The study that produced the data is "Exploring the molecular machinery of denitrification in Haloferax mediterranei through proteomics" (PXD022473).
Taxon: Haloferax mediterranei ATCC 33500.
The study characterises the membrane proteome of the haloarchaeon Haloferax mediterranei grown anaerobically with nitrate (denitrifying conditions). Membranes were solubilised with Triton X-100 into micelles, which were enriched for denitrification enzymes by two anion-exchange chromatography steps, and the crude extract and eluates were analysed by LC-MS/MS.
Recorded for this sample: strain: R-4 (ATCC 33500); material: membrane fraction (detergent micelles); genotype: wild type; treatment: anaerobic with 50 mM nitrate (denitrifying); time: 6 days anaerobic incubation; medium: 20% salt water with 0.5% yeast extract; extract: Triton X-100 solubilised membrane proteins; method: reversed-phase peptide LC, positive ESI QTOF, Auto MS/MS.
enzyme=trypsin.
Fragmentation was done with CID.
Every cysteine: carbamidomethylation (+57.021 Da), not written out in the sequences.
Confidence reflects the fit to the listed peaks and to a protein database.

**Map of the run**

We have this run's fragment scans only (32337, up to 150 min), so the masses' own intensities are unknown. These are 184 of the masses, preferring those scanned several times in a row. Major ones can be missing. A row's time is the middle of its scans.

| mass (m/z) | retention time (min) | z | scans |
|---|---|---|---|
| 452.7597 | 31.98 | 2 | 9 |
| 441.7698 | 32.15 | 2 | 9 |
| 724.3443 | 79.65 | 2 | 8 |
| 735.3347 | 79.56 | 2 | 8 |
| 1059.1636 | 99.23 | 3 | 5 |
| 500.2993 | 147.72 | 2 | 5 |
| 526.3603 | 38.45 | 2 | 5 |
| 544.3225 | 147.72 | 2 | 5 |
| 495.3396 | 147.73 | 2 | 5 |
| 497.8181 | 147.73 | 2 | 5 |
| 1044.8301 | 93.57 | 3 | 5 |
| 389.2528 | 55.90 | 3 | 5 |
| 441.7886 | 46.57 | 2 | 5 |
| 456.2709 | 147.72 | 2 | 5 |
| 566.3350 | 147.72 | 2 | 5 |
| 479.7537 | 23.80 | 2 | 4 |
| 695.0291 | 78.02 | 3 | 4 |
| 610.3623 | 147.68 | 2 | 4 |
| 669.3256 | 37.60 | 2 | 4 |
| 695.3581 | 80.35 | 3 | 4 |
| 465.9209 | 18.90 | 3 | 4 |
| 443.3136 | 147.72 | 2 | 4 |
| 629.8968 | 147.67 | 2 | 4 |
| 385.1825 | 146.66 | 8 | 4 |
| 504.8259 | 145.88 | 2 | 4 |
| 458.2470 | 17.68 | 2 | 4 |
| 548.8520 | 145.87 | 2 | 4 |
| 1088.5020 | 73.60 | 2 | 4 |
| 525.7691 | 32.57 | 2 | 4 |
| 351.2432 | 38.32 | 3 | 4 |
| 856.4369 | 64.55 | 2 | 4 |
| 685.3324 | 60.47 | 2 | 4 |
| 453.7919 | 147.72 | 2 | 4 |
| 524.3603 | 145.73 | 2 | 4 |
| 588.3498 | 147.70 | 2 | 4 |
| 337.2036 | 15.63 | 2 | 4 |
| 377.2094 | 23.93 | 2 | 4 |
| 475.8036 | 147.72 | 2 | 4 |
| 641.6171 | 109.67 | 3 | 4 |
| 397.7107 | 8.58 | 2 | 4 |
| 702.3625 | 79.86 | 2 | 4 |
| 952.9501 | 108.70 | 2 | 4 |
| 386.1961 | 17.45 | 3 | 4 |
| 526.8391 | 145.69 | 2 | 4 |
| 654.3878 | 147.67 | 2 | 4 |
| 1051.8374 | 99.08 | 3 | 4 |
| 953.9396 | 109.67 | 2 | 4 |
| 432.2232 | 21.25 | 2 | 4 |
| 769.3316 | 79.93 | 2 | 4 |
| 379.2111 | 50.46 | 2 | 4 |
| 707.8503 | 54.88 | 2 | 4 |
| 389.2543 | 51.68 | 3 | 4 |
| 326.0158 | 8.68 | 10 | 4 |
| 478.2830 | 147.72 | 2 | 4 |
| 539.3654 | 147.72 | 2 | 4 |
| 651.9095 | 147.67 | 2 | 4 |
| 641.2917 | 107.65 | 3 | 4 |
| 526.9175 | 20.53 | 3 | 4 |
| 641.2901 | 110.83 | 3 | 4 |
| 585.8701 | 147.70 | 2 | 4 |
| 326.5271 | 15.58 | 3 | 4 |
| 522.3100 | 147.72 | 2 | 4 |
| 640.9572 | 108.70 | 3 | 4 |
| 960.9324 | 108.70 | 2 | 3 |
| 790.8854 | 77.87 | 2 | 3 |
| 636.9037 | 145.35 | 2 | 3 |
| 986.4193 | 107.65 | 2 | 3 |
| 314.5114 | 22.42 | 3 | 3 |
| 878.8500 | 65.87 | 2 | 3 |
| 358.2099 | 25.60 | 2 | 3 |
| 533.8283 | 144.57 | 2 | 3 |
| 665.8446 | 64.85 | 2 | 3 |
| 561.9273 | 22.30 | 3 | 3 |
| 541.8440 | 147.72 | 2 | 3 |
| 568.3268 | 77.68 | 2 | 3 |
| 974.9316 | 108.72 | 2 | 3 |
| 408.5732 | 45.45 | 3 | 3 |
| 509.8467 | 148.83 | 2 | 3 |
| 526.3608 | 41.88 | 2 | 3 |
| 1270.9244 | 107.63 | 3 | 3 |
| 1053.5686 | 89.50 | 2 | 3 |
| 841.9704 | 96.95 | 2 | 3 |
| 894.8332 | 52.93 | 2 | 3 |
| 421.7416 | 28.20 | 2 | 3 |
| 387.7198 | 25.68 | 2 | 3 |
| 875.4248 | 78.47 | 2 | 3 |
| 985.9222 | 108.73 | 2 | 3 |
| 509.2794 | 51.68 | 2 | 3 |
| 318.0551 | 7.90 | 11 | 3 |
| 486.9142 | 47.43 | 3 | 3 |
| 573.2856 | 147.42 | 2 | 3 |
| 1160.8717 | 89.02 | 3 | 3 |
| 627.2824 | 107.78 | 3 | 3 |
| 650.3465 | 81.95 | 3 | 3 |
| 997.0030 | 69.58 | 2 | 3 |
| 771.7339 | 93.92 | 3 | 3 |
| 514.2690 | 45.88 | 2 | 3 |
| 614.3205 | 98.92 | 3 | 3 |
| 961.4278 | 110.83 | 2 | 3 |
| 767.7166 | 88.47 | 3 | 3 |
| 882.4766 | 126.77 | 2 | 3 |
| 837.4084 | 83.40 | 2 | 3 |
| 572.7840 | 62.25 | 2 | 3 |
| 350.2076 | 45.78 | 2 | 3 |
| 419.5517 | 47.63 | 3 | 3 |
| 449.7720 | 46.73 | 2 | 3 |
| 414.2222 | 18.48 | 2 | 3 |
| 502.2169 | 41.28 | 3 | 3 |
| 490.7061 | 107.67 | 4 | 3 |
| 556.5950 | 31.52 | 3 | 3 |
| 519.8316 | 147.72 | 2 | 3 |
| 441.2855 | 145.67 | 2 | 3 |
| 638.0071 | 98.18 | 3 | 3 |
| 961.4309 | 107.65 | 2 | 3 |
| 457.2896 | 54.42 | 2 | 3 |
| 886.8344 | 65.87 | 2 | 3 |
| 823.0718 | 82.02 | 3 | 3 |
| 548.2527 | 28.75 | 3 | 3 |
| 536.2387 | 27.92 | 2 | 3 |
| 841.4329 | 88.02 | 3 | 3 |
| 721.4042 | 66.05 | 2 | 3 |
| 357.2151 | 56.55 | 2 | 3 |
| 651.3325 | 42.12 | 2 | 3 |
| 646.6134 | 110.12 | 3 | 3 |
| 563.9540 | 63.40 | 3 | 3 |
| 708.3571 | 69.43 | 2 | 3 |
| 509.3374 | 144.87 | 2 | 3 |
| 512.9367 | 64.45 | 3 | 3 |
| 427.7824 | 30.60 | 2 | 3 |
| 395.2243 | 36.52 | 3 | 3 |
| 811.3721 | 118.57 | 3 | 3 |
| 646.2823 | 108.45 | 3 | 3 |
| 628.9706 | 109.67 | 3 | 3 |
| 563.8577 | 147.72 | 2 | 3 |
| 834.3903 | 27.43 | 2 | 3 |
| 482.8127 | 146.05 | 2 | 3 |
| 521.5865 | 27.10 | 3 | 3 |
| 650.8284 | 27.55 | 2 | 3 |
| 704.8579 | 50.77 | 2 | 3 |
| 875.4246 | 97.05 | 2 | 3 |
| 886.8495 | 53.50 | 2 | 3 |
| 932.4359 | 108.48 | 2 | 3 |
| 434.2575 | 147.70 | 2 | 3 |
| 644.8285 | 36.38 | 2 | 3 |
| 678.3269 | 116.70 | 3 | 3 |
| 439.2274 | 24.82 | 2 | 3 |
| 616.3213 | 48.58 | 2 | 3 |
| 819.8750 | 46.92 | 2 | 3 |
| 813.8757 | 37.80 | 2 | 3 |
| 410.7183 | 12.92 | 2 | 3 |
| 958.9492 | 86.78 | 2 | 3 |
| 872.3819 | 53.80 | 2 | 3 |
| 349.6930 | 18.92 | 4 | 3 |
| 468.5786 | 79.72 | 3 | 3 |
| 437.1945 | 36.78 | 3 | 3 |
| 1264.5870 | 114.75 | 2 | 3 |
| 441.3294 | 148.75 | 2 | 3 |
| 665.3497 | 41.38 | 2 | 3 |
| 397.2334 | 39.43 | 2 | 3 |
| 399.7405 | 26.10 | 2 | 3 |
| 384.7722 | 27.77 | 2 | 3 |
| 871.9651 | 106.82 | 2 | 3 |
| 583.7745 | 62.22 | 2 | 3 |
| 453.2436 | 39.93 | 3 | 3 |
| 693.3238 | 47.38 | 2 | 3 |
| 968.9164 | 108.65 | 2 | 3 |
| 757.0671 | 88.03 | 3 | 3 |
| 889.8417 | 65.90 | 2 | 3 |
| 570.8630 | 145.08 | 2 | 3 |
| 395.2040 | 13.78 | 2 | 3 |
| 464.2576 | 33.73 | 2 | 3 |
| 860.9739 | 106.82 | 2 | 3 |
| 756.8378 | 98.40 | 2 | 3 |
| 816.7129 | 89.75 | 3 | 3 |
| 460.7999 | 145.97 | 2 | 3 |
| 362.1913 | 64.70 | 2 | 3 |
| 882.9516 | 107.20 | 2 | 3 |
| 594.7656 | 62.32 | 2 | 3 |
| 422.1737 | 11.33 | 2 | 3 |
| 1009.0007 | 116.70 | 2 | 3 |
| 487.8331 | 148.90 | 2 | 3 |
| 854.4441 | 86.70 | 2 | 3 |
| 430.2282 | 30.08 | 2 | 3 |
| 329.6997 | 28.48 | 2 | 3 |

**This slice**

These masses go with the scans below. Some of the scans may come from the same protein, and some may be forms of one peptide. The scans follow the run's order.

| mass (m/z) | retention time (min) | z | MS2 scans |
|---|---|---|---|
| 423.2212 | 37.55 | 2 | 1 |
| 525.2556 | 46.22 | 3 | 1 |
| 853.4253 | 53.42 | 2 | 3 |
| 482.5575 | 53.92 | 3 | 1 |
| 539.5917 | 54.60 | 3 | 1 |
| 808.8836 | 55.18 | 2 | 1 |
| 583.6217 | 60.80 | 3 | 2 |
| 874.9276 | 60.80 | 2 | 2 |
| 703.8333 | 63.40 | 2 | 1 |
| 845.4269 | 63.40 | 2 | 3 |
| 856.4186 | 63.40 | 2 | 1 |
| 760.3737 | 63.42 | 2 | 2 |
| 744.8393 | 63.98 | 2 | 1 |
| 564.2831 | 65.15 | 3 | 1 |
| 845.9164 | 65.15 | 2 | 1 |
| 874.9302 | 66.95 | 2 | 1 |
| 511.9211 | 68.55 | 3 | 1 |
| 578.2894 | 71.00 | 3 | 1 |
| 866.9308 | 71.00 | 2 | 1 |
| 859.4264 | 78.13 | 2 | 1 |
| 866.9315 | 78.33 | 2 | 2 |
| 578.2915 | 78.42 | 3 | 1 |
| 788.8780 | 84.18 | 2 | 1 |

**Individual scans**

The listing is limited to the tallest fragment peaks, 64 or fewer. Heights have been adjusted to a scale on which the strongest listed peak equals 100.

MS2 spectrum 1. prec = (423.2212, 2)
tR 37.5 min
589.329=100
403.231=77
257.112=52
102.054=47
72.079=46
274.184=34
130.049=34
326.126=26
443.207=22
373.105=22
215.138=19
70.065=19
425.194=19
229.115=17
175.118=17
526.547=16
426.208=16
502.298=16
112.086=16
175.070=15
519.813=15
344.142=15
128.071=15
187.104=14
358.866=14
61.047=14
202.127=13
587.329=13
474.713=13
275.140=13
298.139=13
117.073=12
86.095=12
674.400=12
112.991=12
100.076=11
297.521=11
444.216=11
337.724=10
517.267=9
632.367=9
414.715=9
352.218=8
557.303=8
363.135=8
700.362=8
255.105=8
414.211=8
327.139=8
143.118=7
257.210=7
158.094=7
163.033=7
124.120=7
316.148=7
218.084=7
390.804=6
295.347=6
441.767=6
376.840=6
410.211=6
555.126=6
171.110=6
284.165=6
Best hit: [Formyl]-VESVEVR [85%]
From: Phosphoesterase (hflC, I3R2N0)
Ion assignments:
589.329: y5
403.231: y3
257.112: b2
102.054: imm E
72.079: imm V
274.184: y2
443.207: b4
229.115: a2
175.118: y1
502.298: y4
112.086: imm R-NH3
344.142: b3
128.071: b1
100.076: a1
414.715: p-NH3++
700.362: y6-H2O
414.211: p-H2O++
158.094: y1-NH3
316.148: a3

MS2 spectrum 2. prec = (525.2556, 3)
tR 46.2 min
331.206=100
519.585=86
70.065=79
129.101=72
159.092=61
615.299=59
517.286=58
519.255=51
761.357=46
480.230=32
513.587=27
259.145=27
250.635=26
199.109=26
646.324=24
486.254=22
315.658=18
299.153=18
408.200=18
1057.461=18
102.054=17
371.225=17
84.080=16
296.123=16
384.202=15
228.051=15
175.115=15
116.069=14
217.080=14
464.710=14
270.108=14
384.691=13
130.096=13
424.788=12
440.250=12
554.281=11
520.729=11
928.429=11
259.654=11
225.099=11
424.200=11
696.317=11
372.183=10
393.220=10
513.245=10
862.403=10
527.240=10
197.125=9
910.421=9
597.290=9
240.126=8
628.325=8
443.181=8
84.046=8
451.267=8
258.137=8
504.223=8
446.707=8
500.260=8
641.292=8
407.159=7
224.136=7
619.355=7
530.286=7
Best hit: KELDEPTDEWGVR [99%]
From: Phosphoesterase (hflC, I3R2N0)
Ion assignments:
331.206: y3
519.585: p-NH3+++
70.065: imm P
159.092: imm W
615.299: b5
517.286: y4
519.255: p-H2O+++
761.357: y6
480.230: y8++
259.145: y4++
250.635: y4-NH3++
199.109: internal PT
646.324: y5
486.254: b4
299.153: b5-H2O++
1057.461: b9
102.054: imm E
371.225: b3
84.080: imm K-NH3
217.080: internal TD
464.710: b8++
520.729: b9-NH3++
928.429: b8
372.183: y6-H2O++
862.403: y7
910.421: b8-H2O
597.290: b5-H2O
628.325: y5-H2O
500.260: y4-NH3

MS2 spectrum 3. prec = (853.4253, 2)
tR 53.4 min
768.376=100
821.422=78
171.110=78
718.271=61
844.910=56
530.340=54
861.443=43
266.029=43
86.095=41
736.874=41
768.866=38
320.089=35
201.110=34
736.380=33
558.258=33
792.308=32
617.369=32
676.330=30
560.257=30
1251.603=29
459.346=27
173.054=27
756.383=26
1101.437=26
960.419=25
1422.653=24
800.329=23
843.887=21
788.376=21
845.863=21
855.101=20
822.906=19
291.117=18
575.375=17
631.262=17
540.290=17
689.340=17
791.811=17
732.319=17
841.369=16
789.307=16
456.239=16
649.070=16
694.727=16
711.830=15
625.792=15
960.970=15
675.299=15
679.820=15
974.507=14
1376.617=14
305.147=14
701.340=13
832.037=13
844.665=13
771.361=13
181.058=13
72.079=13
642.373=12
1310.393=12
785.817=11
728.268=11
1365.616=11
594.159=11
Best hit: AVLGDM[Oxidation]ELDDTLNKR [98%]
From: Phosphoesterase (hflC, I3R2N0)
Ion assignments:
768.376: y13++
821.422: p-CH4SO++
171.110: b2
844.910: p-NH3++
530.340: y4
861.443: y7
86.095: imm L/I
320.089: internal GDM[Oxidation]
960.419: b9
1422.653: y12
732.319: b7
456.239: b5
711.830: y12++
625.792: y10++
974.507: y8
72.079: imm V
1365.616: y11

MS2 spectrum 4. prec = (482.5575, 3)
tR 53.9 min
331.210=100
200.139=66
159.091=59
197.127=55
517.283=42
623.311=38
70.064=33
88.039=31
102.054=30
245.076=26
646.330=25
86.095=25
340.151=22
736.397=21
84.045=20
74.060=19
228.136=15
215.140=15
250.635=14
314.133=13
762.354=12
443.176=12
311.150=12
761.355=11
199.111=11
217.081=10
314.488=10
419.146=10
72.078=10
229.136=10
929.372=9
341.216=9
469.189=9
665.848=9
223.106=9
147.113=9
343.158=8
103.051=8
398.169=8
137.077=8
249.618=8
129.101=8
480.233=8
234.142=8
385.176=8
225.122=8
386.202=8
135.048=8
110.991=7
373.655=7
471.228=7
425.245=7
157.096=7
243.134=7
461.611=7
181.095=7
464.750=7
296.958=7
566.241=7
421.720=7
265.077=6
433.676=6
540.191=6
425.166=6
Compared with scan 2, this peptide measures about 128.09 Da lighter. The peaks in common include scan 2's y3, y4, y5, y6 and y8++. Moved by the same mass: that scan's b3 to 243.134 (b2 here), b9 to 929.372 (b8 here).
Best hit: ELDEPTDEWGVR [99%]
From: Phosphoesterase (hflC, I3R2N0)
Ion assignments:
331.210: y3
159.091: imm W
517.283: y4
70.064: imm P
88.039: imm D
102.054: a1
245.076: internal DE
646.330: y5
86.095: imm L/I
340.151: b3-H2O
84.045: imm E-H2O
74.060: imm T
215.140: a2
250.635: y4-NH3++
314.133: internal PTD
443.176: internal DEPT
761.355: y6
217.081: internal TD
929.372: b8
469.189: b4-H2O
129.101: internal GV-CO
480.233: y8++
225.122: b2-H2O
471.228: y8-H2O++
157.096: internal GV
243.134: b2
566.241: b5-H2O

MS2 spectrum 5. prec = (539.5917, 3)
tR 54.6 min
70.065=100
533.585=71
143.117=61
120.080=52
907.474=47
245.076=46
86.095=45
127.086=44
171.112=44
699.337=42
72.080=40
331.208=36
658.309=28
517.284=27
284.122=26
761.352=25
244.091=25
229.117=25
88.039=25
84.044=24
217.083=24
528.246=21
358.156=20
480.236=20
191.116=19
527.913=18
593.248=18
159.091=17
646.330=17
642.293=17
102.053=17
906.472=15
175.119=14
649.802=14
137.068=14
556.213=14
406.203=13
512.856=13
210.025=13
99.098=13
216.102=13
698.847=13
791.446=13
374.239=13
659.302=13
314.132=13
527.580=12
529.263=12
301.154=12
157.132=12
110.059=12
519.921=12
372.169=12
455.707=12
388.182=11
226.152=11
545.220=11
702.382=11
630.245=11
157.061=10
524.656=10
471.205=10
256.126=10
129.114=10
Relative to scan 2, this peptide measures about 43.01 Da heavier. The peaks in common include that scan's y3, y4, y5, y6 and y8++. Shifted by that mass: that scan's b4 to 529.263, b5 to 658.309.
Best hit: K[Carbamyl]ELDEPTDEWGVR [90%]
From: Phosphoesterase (hflC, I3R2N0)
Ion assignments:
70.065: imm P
533.585: p-H2O+++
86.095: imm L/I
72.080: imm V
331.208: y3
658.309: b5
517.284: y4
284.122: b2-NH3
761.352: y6
88.039: imm D
84.044: imm E-H2O
480.236: y8++
159.091: imm W
646.330: y5
175.119: y1
649.802: y11-H2O++
529.263: b4
301.154: b2
256.126: b4-H2O++
129.114: imm R

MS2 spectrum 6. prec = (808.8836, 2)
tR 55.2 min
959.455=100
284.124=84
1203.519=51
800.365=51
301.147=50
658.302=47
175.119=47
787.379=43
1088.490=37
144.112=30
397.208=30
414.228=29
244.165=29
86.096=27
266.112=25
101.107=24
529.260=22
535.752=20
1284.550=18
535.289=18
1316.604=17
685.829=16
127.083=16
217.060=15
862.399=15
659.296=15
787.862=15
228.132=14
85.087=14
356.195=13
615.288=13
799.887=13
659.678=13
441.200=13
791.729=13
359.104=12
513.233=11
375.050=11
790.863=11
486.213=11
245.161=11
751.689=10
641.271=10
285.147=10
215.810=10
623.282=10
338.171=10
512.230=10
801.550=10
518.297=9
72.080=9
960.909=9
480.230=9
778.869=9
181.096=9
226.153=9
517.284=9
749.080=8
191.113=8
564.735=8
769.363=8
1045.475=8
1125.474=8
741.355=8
The same neutral mass as scan 5, in a different charge state. The peaks in common include that scan's b2, b4, b5, y1, y4 and y8++.
Best hit: K[Carbamyl]ELDEPTDEWGVR [85%]; or [Carbamyl]-KELDEPTDEWGVR [5%]
From: Phosphoesterase (hflC, I3R2N0)
Ion assignments for the first candidate:
959.455: y8
284.124: b2-NH3
1203.519: y10
800.365: p-NH3++
301.147: b2
658.302: b5
175.119: y1
1088.490: y9
144.112: a1
397.208: b3-NH3
414.228: b3
86.096: imm L/I
529.260: b4
535.752: y9-H2O++
1316.604: y11
862.399: y7
799.887: p-H2O++
486.213: b8++
641.271: b5-NH3
512.230: b4-NH3
72.080: imm V
480.230: y8++
517.284: y4

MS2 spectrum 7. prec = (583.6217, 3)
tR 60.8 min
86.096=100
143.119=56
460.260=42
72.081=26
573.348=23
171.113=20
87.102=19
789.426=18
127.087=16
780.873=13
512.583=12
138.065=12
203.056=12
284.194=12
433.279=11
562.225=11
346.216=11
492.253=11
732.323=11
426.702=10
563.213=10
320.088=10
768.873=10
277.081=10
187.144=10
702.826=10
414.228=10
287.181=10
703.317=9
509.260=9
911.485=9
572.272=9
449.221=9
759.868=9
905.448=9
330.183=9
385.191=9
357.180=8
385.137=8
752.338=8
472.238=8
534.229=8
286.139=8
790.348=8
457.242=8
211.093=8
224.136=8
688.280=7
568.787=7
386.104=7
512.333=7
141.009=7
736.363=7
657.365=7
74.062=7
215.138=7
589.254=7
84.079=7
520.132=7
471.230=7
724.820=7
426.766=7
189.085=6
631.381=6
Relative to scan 3, this peptide measures about 43.01 Da heavier. The peaks in common include that scan's b2 and b7. Moved by the same mass: scan 3's y4 to 573.348.
Best hit: AVLGDM[Oxidation]ELDDTLNK[Carbamyl]R [90%]
From: Phosphoesterase (hflC, I3R2N0)
Ion assignments:
86.096: imm L/I
143.119: a2
460.260: y3
72.081: imm V
573.348: y4
171.113: b2
789.426: y6
780.873: y13-H2O++
284.194: b3
346.216: y2
732.323: b7
320.088: internal GDM[Oxidation]
187.144: internal TL-CO
287.181: y4++
509.260: y8++
286.139: internal LGD
657.365: y5-NH3
215.138: internal TL
724.820: y12-NH3++

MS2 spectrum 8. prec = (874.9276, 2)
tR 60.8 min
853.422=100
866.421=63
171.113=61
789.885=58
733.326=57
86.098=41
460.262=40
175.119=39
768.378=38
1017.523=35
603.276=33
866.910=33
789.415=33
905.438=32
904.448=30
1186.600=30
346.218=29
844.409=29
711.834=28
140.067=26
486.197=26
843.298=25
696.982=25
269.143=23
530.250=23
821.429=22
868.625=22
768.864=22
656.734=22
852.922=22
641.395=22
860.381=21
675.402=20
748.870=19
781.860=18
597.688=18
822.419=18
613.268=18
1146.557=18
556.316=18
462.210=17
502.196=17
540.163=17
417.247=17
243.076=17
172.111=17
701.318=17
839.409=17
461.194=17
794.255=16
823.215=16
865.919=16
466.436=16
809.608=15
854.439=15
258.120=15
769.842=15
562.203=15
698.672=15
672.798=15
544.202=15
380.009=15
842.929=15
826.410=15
Same neutral mass as scan 7, at another charge and at about the same time. Recurring here: scan 7's b2, y2, y3 and y6.
Best hit: AVLGDM[Oxidation]ELDDTLNK[Carbamyl]R [90%]
From: Phosphoesterase (hflC, I3R2N0)
Ion assignments:
866.421: p-NH3++
171.113: b2
789.885: y13++
733.326: y12++
86.098: imm L/I
460.262: y3
175.119: y1
1017.523: y8
603.276: b6
789.415: y6
904.448: y7
346.218: y2
1146.557: y9
556.316: y4-NH3
839.409: y14++
865.919: p-H2O++
842.929: p-CH4SO++

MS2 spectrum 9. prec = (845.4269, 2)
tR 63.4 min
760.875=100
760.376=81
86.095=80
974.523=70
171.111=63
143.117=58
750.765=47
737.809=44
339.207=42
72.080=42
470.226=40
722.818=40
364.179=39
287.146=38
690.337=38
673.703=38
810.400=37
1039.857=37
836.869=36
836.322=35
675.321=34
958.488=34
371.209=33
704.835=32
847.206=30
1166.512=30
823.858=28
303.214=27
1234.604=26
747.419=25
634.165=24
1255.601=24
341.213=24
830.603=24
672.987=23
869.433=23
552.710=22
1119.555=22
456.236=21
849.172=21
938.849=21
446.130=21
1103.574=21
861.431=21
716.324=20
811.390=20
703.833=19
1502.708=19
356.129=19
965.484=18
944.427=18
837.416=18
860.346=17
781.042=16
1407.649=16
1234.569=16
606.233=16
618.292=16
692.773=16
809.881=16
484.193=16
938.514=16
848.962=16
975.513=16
Compared with scan 3, the neutral mass is about 16.00 Da lighter. The peaks in common include scan 3's b2, b5, y7 and y8. Moved by the same mass, divided by the ion's charge: that scan's b7 to 716.324, b9 to 944.427, y12++ to 703.833, y13++ to 760.376.
Best hit: AVLGDMELDDTLNKR [99%]
From: Phosphoesterase (hflC, I3R2N0)
Ion assignments:
760.875: y13++ isotope
760.376: y13++
86.095: imm L/I
974.523: y8
171.111: b2
143.117: a2
72.080: imm V
675.321: y11++
303.214: y2
1234.604: y10
1255.601: b12-H2O
341.213: b4
456.236: b5
1103.574: y9
861.431: y7
716.324: b7
811.390: b8-H2O
703.833: y12++
1502.708: y13-NH3
944.427: b9

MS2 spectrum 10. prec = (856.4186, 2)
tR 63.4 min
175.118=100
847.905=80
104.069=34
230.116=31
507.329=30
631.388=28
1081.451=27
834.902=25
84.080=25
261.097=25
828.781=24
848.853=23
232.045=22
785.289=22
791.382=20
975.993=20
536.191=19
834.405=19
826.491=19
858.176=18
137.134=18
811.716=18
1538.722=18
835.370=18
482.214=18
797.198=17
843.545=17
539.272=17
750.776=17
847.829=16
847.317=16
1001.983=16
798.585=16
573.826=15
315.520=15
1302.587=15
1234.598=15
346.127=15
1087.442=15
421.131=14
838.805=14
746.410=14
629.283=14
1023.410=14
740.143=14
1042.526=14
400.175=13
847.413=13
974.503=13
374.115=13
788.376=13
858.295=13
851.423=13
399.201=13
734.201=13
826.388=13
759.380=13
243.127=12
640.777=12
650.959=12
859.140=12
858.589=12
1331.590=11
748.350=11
Best hit: AVLGDMELDDTLNKR + a sodium ion in place of a proton (+21.982 Da) (site open) [40%]
From: Phosphoesterase (hflC, I3R2N0), if the peptide is right
Ion assignments:
175.118: y1
847.905: p-NH3++
631.388: y5
1081.451: b10
84.080: imm K-NH3
1234.598: y10
746.410: y6
847.413: p-H2O++
974.503: y8

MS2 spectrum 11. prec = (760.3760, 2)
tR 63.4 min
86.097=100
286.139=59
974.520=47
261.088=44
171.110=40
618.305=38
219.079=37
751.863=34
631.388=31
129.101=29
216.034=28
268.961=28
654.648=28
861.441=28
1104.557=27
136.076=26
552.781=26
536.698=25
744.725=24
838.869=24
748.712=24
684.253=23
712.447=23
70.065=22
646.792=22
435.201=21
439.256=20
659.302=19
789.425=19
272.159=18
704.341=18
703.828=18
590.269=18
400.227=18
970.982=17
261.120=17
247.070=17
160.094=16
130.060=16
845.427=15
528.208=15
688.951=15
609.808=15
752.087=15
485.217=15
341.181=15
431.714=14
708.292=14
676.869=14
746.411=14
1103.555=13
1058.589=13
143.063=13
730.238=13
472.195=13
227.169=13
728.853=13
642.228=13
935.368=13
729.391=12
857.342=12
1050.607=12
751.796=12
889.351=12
Against scan 9, the neutral mass is about 170.10 Da lighter. The peaks in common include that scan's y7, y8, y9 and y12++. Moved by the same mass: scan 9's b4 to 171.110 (b2 here), b5 to 286.139 (b3 here).
Best hit: LGDMELDDTLNKR [99%]
From: Phosphoesterase (hflC, I3R2N0)
Ion assignments:
86.097: imm L/I
286.139: b3
974.520: y8
171.110: b2
751.863: p-NH3++
631.388: y5
861.441: y7
659.302: b6
703.828: y12++
400.227: y3-NH3
528.208: b5-H2O
746.411: y6
1103.555: y9
729.391: y6-NH3
889.351: b8

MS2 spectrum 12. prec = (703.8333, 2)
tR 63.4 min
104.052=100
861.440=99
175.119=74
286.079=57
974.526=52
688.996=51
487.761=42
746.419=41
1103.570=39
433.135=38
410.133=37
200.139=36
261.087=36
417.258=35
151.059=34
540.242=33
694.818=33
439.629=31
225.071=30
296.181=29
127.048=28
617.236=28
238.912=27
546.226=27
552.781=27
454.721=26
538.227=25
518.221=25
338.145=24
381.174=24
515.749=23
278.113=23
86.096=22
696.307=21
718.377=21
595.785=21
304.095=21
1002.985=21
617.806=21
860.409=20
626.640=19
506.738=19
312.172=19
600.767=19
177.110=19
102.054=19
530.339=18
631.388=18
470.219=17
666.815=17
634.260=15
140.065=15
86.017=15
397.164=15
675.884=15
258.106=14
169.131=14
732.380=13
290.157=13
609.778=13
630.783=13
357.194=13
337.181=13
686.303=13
Compared with scan 11, the neutral mass is about 113.09 Da lighter. Shared peaks include scan 11's y5, y6, y7, y8 and y9. Moved by the same mass: scan 11's b6 to 546.226 (b5 here).
Best hit: GDMELDDTLNKR [99%]
From: Phosphoesterase (hflC, I3R2N0)
Ion assignments:
104.052: imm M
861.440: y7
175.119: y1
974.526: y8
487.761: y8++
746.419: y6
1103.570: y9
433.135: b4
417.258: y3
694.818: p-H2O++
546.226: b5
86.096: imm L/I
304.095: b3
617.806: y10++
102.054: imm E
530.339: y4
631.388: y5
666.815: y11-NH3++

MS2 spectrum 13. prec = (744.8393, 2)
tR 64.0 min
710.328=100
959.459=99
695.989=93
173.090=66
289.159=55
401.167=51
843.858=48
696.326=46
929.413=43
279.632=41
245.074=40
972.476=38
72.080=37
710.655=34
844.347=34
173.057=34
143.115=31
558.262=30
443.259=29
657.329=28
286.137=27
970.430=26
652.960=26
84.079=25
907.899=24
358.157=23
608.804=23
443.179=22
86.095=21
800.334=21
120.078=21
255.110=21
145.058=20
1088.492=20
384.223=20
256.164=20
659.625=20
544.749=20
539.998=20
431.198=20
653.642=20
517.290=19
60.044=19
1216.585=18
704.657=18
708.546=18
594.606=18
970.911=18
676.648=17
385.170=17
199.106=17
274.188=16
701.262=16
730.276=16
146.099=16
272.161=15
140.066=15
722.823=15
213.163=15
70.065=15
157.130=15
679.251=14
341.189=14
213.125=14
Compared with scan 6, this peptide measures about 128.09 Da lighter. The peaks in common include that scan's y4, y8 and y9. Shifted by that mass: that scan's b2 to 173.057 (b1 here), b3 to 286.137 (b2 here), b4 to 401.167 (b3 here).
Best hit: [Carbamyl]-ELDEPTDEWGVR [85%]
From: Phosphoesterase (hflC, I3R2N0)
Ion assignments:
959.459: y8
401.167: b3
72.080: imm V
173.057: b1
286.137: b2
443.179: internal DEPT
86.095: imm L/I
145.058: a1
1088.492: y9
544.749: y9++
517.290: y4
274.188: y2
70.065: imm P

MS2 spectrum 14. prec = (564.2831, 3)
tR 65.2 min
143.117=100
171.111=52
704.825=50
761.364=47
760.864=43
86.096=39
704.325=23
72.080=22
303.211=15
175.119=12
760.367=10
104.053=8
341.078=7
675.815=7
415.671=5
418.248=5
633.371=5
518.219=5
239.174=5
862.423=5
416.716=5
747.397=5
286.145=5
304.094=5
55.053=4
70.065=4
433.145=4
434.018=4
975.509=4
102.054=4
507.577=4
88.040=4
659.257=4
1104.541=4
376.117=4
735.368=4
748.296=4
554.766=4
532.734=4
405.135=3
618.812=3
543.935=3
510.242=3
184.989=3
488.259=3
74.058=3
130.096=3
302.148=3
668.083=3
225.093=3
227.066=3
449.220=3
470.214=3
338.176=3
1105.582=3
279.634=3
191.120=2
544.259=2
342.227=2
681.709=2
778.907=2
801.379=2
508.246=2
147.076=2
Compared with scan 9, the neutral mass is about 0.99 Da heavier. Recurring here: scan 9's b2 and y2. Shifted by that mass, divided by the ion's charge: that scan's y7 to 862.423, y8 to 975.509, y9 to 1104.541, y11++ to 675.815, y12++ to 704.325.
Best hit: AVLGDMELDDTLN[Deamidated]KR [99%]
From: Phosphoesterase (hflC, I3R2N0)
Ion assignments:
143.117: a2
171.111: b2
761.364: y13++ isotope
760.864: y13++
86.096: imm L/I
704.325: y12++
72.080: imm V
303.211: y2
175.119: y1
104.053: imm M
675.815: y11++
418.248: y3
862.423: y7
747.397: y6
304.094: internal GDM
975.509: y8
102.054: imm E
507.577: y13+++
88.040: imm D
1104.541: y9
376.117: internal DME
488.259: y8++
74.058: imm T
544.259: y9-NH3++

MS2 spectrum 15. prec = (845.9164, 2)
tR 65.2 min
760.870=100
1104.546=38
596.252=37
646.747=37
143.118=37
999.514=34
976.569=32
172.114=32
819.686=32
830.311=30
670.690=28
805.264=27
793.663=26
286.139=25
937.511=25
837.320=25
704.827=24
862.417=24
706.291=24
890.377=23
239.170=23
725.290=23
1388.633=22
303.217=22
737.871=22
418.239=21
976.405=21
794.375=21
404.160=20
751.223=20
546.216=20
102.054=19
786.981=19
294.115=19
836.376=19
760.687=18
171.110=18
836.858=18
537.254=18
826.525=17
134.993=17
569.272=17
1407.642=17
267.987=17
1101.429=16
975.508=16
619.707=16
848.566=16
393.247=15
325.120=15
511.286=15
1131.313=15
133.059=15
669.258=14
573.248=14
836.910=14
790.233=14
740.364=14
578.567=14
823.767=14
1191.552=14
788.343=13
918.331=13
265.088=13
The same neutral mass as scan 14, at another charge and at about the same time. The peaks in common include scan 14's b2, y2, y3, y7, y8, y9 and y13++.
Best hit: AVLGDMELDDTLN[Deamidated]KR [90%]
From: Phosphoesterase (hflC, I3R2N0)
Ion assignments:
760.870: y13++
1104.546: y9
143.118: a2
286.139: internal LGD
862.417: y7
1388.633: b13
303.217: y2
418.239: y3
102.054: imm E
171.110: b2
569.272: b6-H2O
1407.642: y12
975.508: y8
836.910: p-H2O++

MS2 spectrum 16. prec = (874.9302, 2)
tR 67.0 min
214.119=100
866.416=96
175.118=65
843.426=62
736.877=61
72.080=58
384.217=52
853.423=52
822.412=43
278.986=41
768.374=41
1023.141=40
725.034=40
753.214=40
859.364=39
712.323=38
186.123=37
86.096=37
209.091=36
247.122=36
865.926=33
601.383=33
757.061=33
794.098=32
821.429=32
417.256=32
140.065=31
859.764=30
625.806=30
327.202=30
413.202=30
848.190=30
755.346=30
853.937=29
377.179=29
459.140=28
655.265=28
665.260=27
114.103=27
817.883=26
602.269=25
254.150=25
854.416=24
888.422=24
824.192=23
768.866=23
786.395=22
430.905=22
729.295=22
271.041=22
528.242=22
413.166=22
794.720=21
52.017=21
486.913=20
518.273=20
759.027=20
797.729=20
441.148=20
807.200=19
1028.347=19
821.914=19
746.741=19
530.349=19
Compared with scan 3, the neutral mass is about 43.01 Da heavier. The peaks in common include that scan's y4, y10++ and y13++. Moved by the same mass: scan 3's b2 to 214.119.
Best hit: [Carbamyl]-AVLGDM[Oxidation]ELDDTLNKR [80%]
From: Phosphoesterase (hflC, I3R2N0), if the peptide is right
Ion assignments:
214.119: b2
866.416: p-NH3++
175.118: y1
843.426: y7-H2O
72.080: imm V
384.217: b4
768.374: y13++
186.123: a2
86.096: imm L/I
865.926: p-H2O++
417.256: y3
625.806: y10++
327.202: b3
888.422: b8
530.349: y4

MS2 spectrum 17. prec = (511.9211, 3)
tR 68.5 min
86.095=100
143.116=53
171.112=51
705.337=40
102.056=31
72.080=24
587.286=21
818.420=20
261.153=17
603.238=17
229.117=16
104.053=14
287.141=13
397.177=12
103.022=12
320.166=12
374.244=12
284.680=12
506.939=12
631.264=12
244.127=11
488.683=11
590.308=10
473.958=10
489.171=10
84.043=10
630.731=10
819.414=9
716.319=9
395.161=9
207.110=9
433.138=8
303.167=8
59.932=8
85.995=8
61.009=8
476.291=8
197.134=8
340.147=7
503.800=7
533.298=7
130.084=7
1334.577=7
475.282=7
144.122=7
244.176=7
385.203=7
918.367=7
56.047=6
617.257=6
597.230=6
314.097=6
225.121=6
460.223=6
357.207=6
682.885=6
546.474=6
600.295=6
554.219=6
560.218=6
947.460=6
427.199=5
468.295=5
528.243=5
Against scan 9, the neutral mass is about 156.10 Da lighter. Shared peaks include that scan's b2 and b7. Shifted by that mass: scan 9's y7 to 705.337 (y6 here), y8 to 818.420 (y7 here), y9 to 947.460 (y8 here).
Best hit: AVLGDMELDDTLNK [99%]
From: Phosphoesterase (hflC, I3R2N0)
Ion assignments:
86.095: imm L/I
143.116: a2
171.112: b2
705.337: y6
102.056: imm E
72.080: imm V
587.286: b6
818.420: y7
261.153: y2
229.117: internal LD
104.053: imm M
287.141: y5-NH3++
374.244: y3
244.127: y2-NH3
590.308: y5
84.043: imm E-H2O
716.319: b7
433.138: internal GDME
130.084: y1-NH3
475.282: y4
385.203: internal VLGD
617.257: y11-NH3++
357.207: y3-NH3
947.460: y8

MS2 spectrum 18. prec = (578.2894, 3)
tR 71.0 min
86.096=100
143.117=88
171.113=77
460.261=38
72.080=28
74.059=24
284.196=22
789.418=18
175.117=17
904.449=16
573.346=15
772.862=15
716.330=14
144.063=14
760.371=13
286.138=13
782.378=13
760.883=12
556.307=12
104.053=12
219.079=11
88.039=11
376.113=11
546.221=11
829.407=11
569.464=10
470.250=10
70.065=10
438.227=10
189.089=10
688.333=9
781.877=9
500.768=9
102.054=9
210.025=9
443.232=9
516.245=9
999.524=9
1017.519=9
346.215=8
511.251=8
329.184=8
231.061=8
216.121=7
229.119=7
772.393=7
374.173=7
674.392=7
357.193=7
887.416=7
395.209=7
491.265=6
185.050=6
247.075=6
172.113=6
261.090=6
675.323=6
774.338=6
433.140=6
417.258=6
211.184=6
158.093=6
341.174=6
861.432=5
Against scan 8, the neutral mass is about 15.99 Da lighter. The peaks in common include that scan's b2, y1, y2, y3, y6, y7 and y8. Moved by the same mass, divided by the ion's charge: that scan's y13++ to 781.877.
Best hit: AVLGDMELDDTLNK[Carbamyl]R [90%]
From: Phosphoesterase (hflC, I3R2N0)
Ion assignments:
86.096: imm L/I
143.117: a2
171.113: b2
460.261: y3
72.080: imm V
74.059: imm T
284.196: b3
789.418: y6
175.117: y1
904.449: y7
573.346: y4
772.862: y13-H2O++
716.330: b7
286.138: internal LGD
782.378: y13++ isotope
104.053: imm M
219.079: internal DM-CO
88.039: imm D
376.113: internal DME
829.407: b8
438.227: b5-H2O
688.333: a7
781.877: y13++
102.054: imm E
443.232: y3-NH3
999.524: y8-H2O
1017.519: y8
346.215: y2
329.184: y5-NH3++
231.061: internal DD
229.119: internal LD
772.393: y6-NH3
374.173: internal MEL
674.392: y5
887.416: y7-NH3
395.209: y6++
247.075: internal DM
261.090: internal ME
433.140: internal GDME
158.093: y1-NH3

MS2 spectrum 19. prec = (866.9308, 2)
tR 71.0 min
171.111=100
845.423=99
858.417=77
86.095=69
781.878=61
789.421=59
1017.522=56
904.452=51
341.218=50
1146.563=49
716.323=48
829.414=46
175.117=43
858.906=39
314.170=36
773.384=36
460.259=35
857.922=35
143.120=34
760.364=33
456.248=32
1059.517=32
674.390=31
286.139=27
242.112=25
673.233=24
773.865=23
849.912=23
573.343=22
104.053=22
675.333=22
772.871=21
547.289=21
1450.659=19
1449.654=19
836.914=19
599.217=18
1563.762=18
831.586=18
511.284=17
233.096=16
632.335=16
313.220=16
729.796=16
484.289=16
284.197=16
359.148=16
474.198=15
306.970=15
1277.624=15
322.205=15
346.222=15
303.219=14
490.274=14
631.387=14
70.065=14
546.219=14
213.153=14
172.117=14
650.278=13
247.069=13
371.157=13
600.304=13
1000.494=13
Same neutral mass as scan 18, in a different charge state and at about the same time. Shared peaks include that scan's y2, y3, y4, y5, y6, y7, y8 and y13++.
Best hit: AVLGDMELDDTLNK[Carbamyl]R [90%]
From: Phosphoesterase (hflC, I3R2N0)
Ion assignments:
171.111: b2
858.417: p-NH3++
86.095: imm L/I
781.878: y13++
789.421: y6
1017.522: y8
904.452: y7
341.218: b4
1146.563: y9
716.323: b7
829.414: b8
175.117: y1
460.259: y3
857.922: p-H2O++
143.120: a2
456.248: b5
674.390: y5
286.139: internal LGD
573.343: y4
104.053: imm M
772.871: y13-H2O++
1450.659: y12 isotope
1449.654: y12
313.220: a4
284.197: b3
1277.624: y10
346.222: y2
1000.494: y8-NH3

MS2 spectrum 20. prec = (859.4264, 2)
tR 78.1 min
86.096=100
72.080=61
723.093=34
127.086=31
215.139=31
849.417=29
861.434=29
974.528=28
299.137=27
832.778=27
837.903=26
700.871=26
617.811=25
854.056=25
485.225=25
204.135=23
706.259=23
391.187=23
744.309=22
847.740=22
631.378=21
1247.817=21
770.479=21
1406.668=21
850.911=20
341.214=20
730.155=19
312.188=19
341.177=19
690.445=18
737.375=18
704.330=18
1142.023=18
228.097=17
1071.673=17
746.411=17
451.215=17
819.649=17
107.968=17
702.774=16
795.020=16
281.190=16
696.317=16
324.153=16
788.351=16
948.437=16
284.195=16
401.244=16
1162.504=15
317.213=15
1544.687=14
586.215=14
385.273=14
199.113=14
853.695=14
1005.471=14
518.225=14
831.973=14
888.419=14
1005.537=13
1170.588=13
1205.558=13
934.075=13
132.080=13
Best hit: [Formyl]-AVLGDMELDDTLNKR [40%]
From: Phosphoesterase (hflC, I3R2N0), if the peptide is right
Ion assignments:
86.096: imm L/I
72.080: imm V
861.434: y7
974.528: y8
617.811: y10++
744.309: b7
631.378: y5
1406.668: y12
850.911: p-NH3++
312.188: b3
746.411: y6
284.195: a3

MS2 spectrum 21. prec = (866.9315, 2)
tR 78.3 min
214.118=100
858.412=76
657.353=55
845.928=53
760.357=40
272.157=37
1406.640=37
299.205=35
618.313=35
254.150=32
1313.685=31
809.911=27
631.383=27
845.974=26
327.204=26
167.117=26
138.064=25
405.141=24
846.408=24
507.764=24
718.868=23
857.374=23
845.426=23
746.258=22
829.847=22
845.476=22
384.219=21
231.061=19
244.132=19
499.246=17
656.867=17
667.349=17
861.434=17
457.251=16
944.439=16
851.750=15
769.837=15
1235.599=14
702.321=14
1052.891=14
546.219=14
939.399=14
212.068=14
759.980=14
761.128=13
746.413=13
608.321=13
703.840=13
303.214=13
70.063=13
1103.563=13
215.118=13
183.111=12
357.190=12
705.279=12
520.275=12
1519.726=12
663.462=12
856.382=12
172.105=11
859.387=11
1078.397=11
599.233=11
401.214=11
Against scan 9, this peptide measures about 43.01 Da heavier. Recurring here: scan 9's y2, y7, y9 and y12++. Moved by the same mass: scan 9's b2 to 214.118, b4 to 384.219, b5 to 499.246.
Best hit: [Carbamyl]-AVLGDMELDDTLNKR [85%]
From: Phosphoesterase (hflC, I3R2N0)
Ion assignments:
214.118: b2
858.412: p-NH3++
760.357: y13++
1406.640: y12
299.205: a3
809.911: y14++
631.383: y5
327.204: b3
384.219: b4
499.246: b5
861.434: y7
746.413: y6
703.840: y12++
303.214: y2
1103.563: y9
1519.726: y13

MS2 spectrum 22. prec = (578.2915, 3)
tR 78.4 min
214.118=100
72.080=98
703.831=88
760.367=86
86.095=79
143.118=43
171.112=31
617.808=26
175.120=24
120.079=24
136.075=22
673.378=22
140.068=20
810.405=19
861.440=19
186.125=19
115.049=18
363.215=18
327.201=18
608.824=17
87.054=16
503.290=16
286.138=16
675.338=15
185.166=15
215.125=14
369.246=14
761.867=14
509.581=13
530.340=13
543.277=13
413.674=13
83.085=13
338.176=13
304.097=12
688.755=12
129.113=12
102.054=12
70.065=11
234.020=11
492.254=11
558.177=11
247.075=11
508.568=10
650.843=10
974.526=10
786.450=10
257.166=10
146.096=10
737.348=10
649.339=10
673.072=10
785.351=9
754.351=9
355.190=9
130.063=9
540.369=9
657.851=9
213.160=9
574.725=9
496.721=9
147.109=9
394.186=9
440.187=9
Same neutral mass as scan 21, in a different charge state and at about the same time. Recurring here: scan 21's b2, b3, y7, y12++ and y13++.
Best hit: [Carbamyl]-AVLGDMELDDTLNKR [85%]
From: Phosphoesterase (hflC, I3R2N0)
Ion assignments:
214.118: b2
72.080: imm V
703.831: y12++
760.367: y13++
86.095: imm L/I
143.118: internal LG-CO
171.112: internal LG
617.808: y10++
175.120: y1
861.440: y7
186.125: a2
115.049: b1
327.201: b3
87.054: a1
286.138: internal LGD
185.166: internal VL-CO
530.340: y4
543.277: y9-H2O++
304.097: internal GDM
129.113: imm R
102.054: imm E
247.075: internal DM
974.526: y8
213.160: internal VL

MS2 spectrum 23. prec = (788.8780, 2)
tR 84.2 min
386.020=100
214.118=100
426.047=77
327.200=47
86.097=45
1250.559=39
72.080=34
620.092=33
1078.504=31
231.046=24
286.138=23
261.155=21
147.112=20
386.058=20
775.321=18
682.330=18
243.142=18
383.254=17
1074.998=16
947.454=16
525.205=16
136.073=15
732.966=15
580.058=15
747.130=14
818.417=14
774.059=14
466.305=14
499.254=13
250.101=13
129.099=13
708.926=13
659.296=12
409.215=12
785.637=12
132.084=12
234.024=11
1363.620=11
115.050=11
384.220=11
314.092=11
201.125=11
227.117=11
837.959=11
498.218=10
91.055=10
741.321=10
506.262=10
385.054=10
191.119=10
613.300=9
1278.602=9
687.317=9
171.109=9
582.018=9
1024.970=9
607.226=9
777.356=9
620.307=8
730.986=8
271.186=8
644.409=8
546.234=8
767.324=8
Compared with scan 17, the neutral mass is about 43.00 Da heavier. Shared peaks include scan 17's y2, y7 and y8. Shifted by that mass: scan 17's b2 to 214.118.
Best hit: [Carbamyl]-AVLGDMELDDTLNK [90%]
From: Phosphoesterase (hflC, I3R2N0)
Ion assignments:
214.118: b2
327.200: b3
86.097: imm L/I
1250.559: y11
72.080: imm V
1078.504: y9
286.138: internal LGD
261.155: y2
147.112: y1
682.330: y12++
947.454: y8
818.417: y7
499.254: b5
1363.620: y12
115.050: b1
384.220: b4
741.321: b7-H2O
687.317: y6-H2O

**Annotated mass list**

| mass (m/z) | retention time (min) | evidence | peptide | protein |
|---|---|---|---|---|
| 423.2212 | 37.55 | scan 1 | [Formyl]-VESVEVR | hflC |
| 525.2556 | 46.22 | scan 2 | KELDEPTDEWGVR | hflC |
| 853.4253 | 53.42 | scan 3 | AVLGDM[Oxidation]ELDDTLNKR | hflC |
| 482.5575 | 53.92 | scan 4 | ELDEPTDEWGVR | hflC |
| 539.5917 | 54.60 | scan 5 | K[Carbamyl]ELDEPTDEWGVR | hflC |
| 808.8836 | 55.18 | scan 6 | K[Carbamyl]ELDEPTDEWGVR (site uncertain) | hflC |
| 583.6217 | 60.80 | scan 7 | AVLGDM[Oxidation]ELDDTLNK[Carbamyl]R | hflC |
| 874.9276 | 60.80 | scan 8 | AVLGDM[Oxidation]ELDDTLNK[Carbamyl]R | hflC |
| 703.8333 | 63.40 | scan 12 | GDMELDDTLNKR | hflC |
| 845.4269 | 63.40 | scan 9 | AVLGDMELDDTLNKR | hflC |
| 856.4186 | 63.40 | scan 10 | AVLGDMELDDTLNKR plus a sodium ion in place of a proton (+21.982 Da), site not determined (only a guess) | hflC, if the peptide is right |
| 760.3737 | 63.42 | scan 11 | LGDMELDDTLNKR | hflC |
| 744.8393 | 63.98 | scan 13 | [Carbamyl]-ELDEPTDEWGVR | hflC |
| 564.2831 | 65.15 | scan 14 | AVLGDMELDDTLN[Deamidated]KR | hflC |
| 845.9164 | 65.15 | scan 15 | AVLGDMELDDTLN[Deamidated]KR | hflC |
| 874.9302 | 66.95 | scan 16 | [Carbamyl]-AVLGDM[Oxidation]ELDDTLNKR (uncertain) | hflC, if the peptide is right |
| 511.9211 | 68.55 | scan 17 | AVLGDMELDDTLNK | hflC |
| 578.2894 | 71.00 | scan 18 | AVLGDMELDDTLNK[Carbamyl]R | hflC |
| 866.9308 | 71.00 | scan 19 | AVLGDMELDDTLNK[Carbamyl]R | hflC |
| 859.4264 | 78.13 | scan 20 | [Formyl]-AVLGDMELDDTLNKR (only a guess) | hflC, if the peptide is right |
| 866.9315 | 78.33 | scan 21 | [Carbamyl]-AVLGDMELDDTLNKR | hflC |
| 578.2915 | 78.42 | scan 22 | [Carbamyl]-AVLGDMELDDTLNKR | hflC |
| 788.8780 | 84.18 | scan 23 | [Carbamyl]-AVLGDMELDDTLNK | hflC |

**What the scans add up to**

- Scans 1, 2, 3, 4, 5, 6, 7, 8, 9, 11, 12, 13, 14, 15, 17, 18, 19, 21, 22 and 23: 7 peptides of Phosphoesterase (hflC, I3R2N0). These scans cover residues 130-144 and 153-172 of its 426 residues. Scans 10, 16 and 20 may belong here too.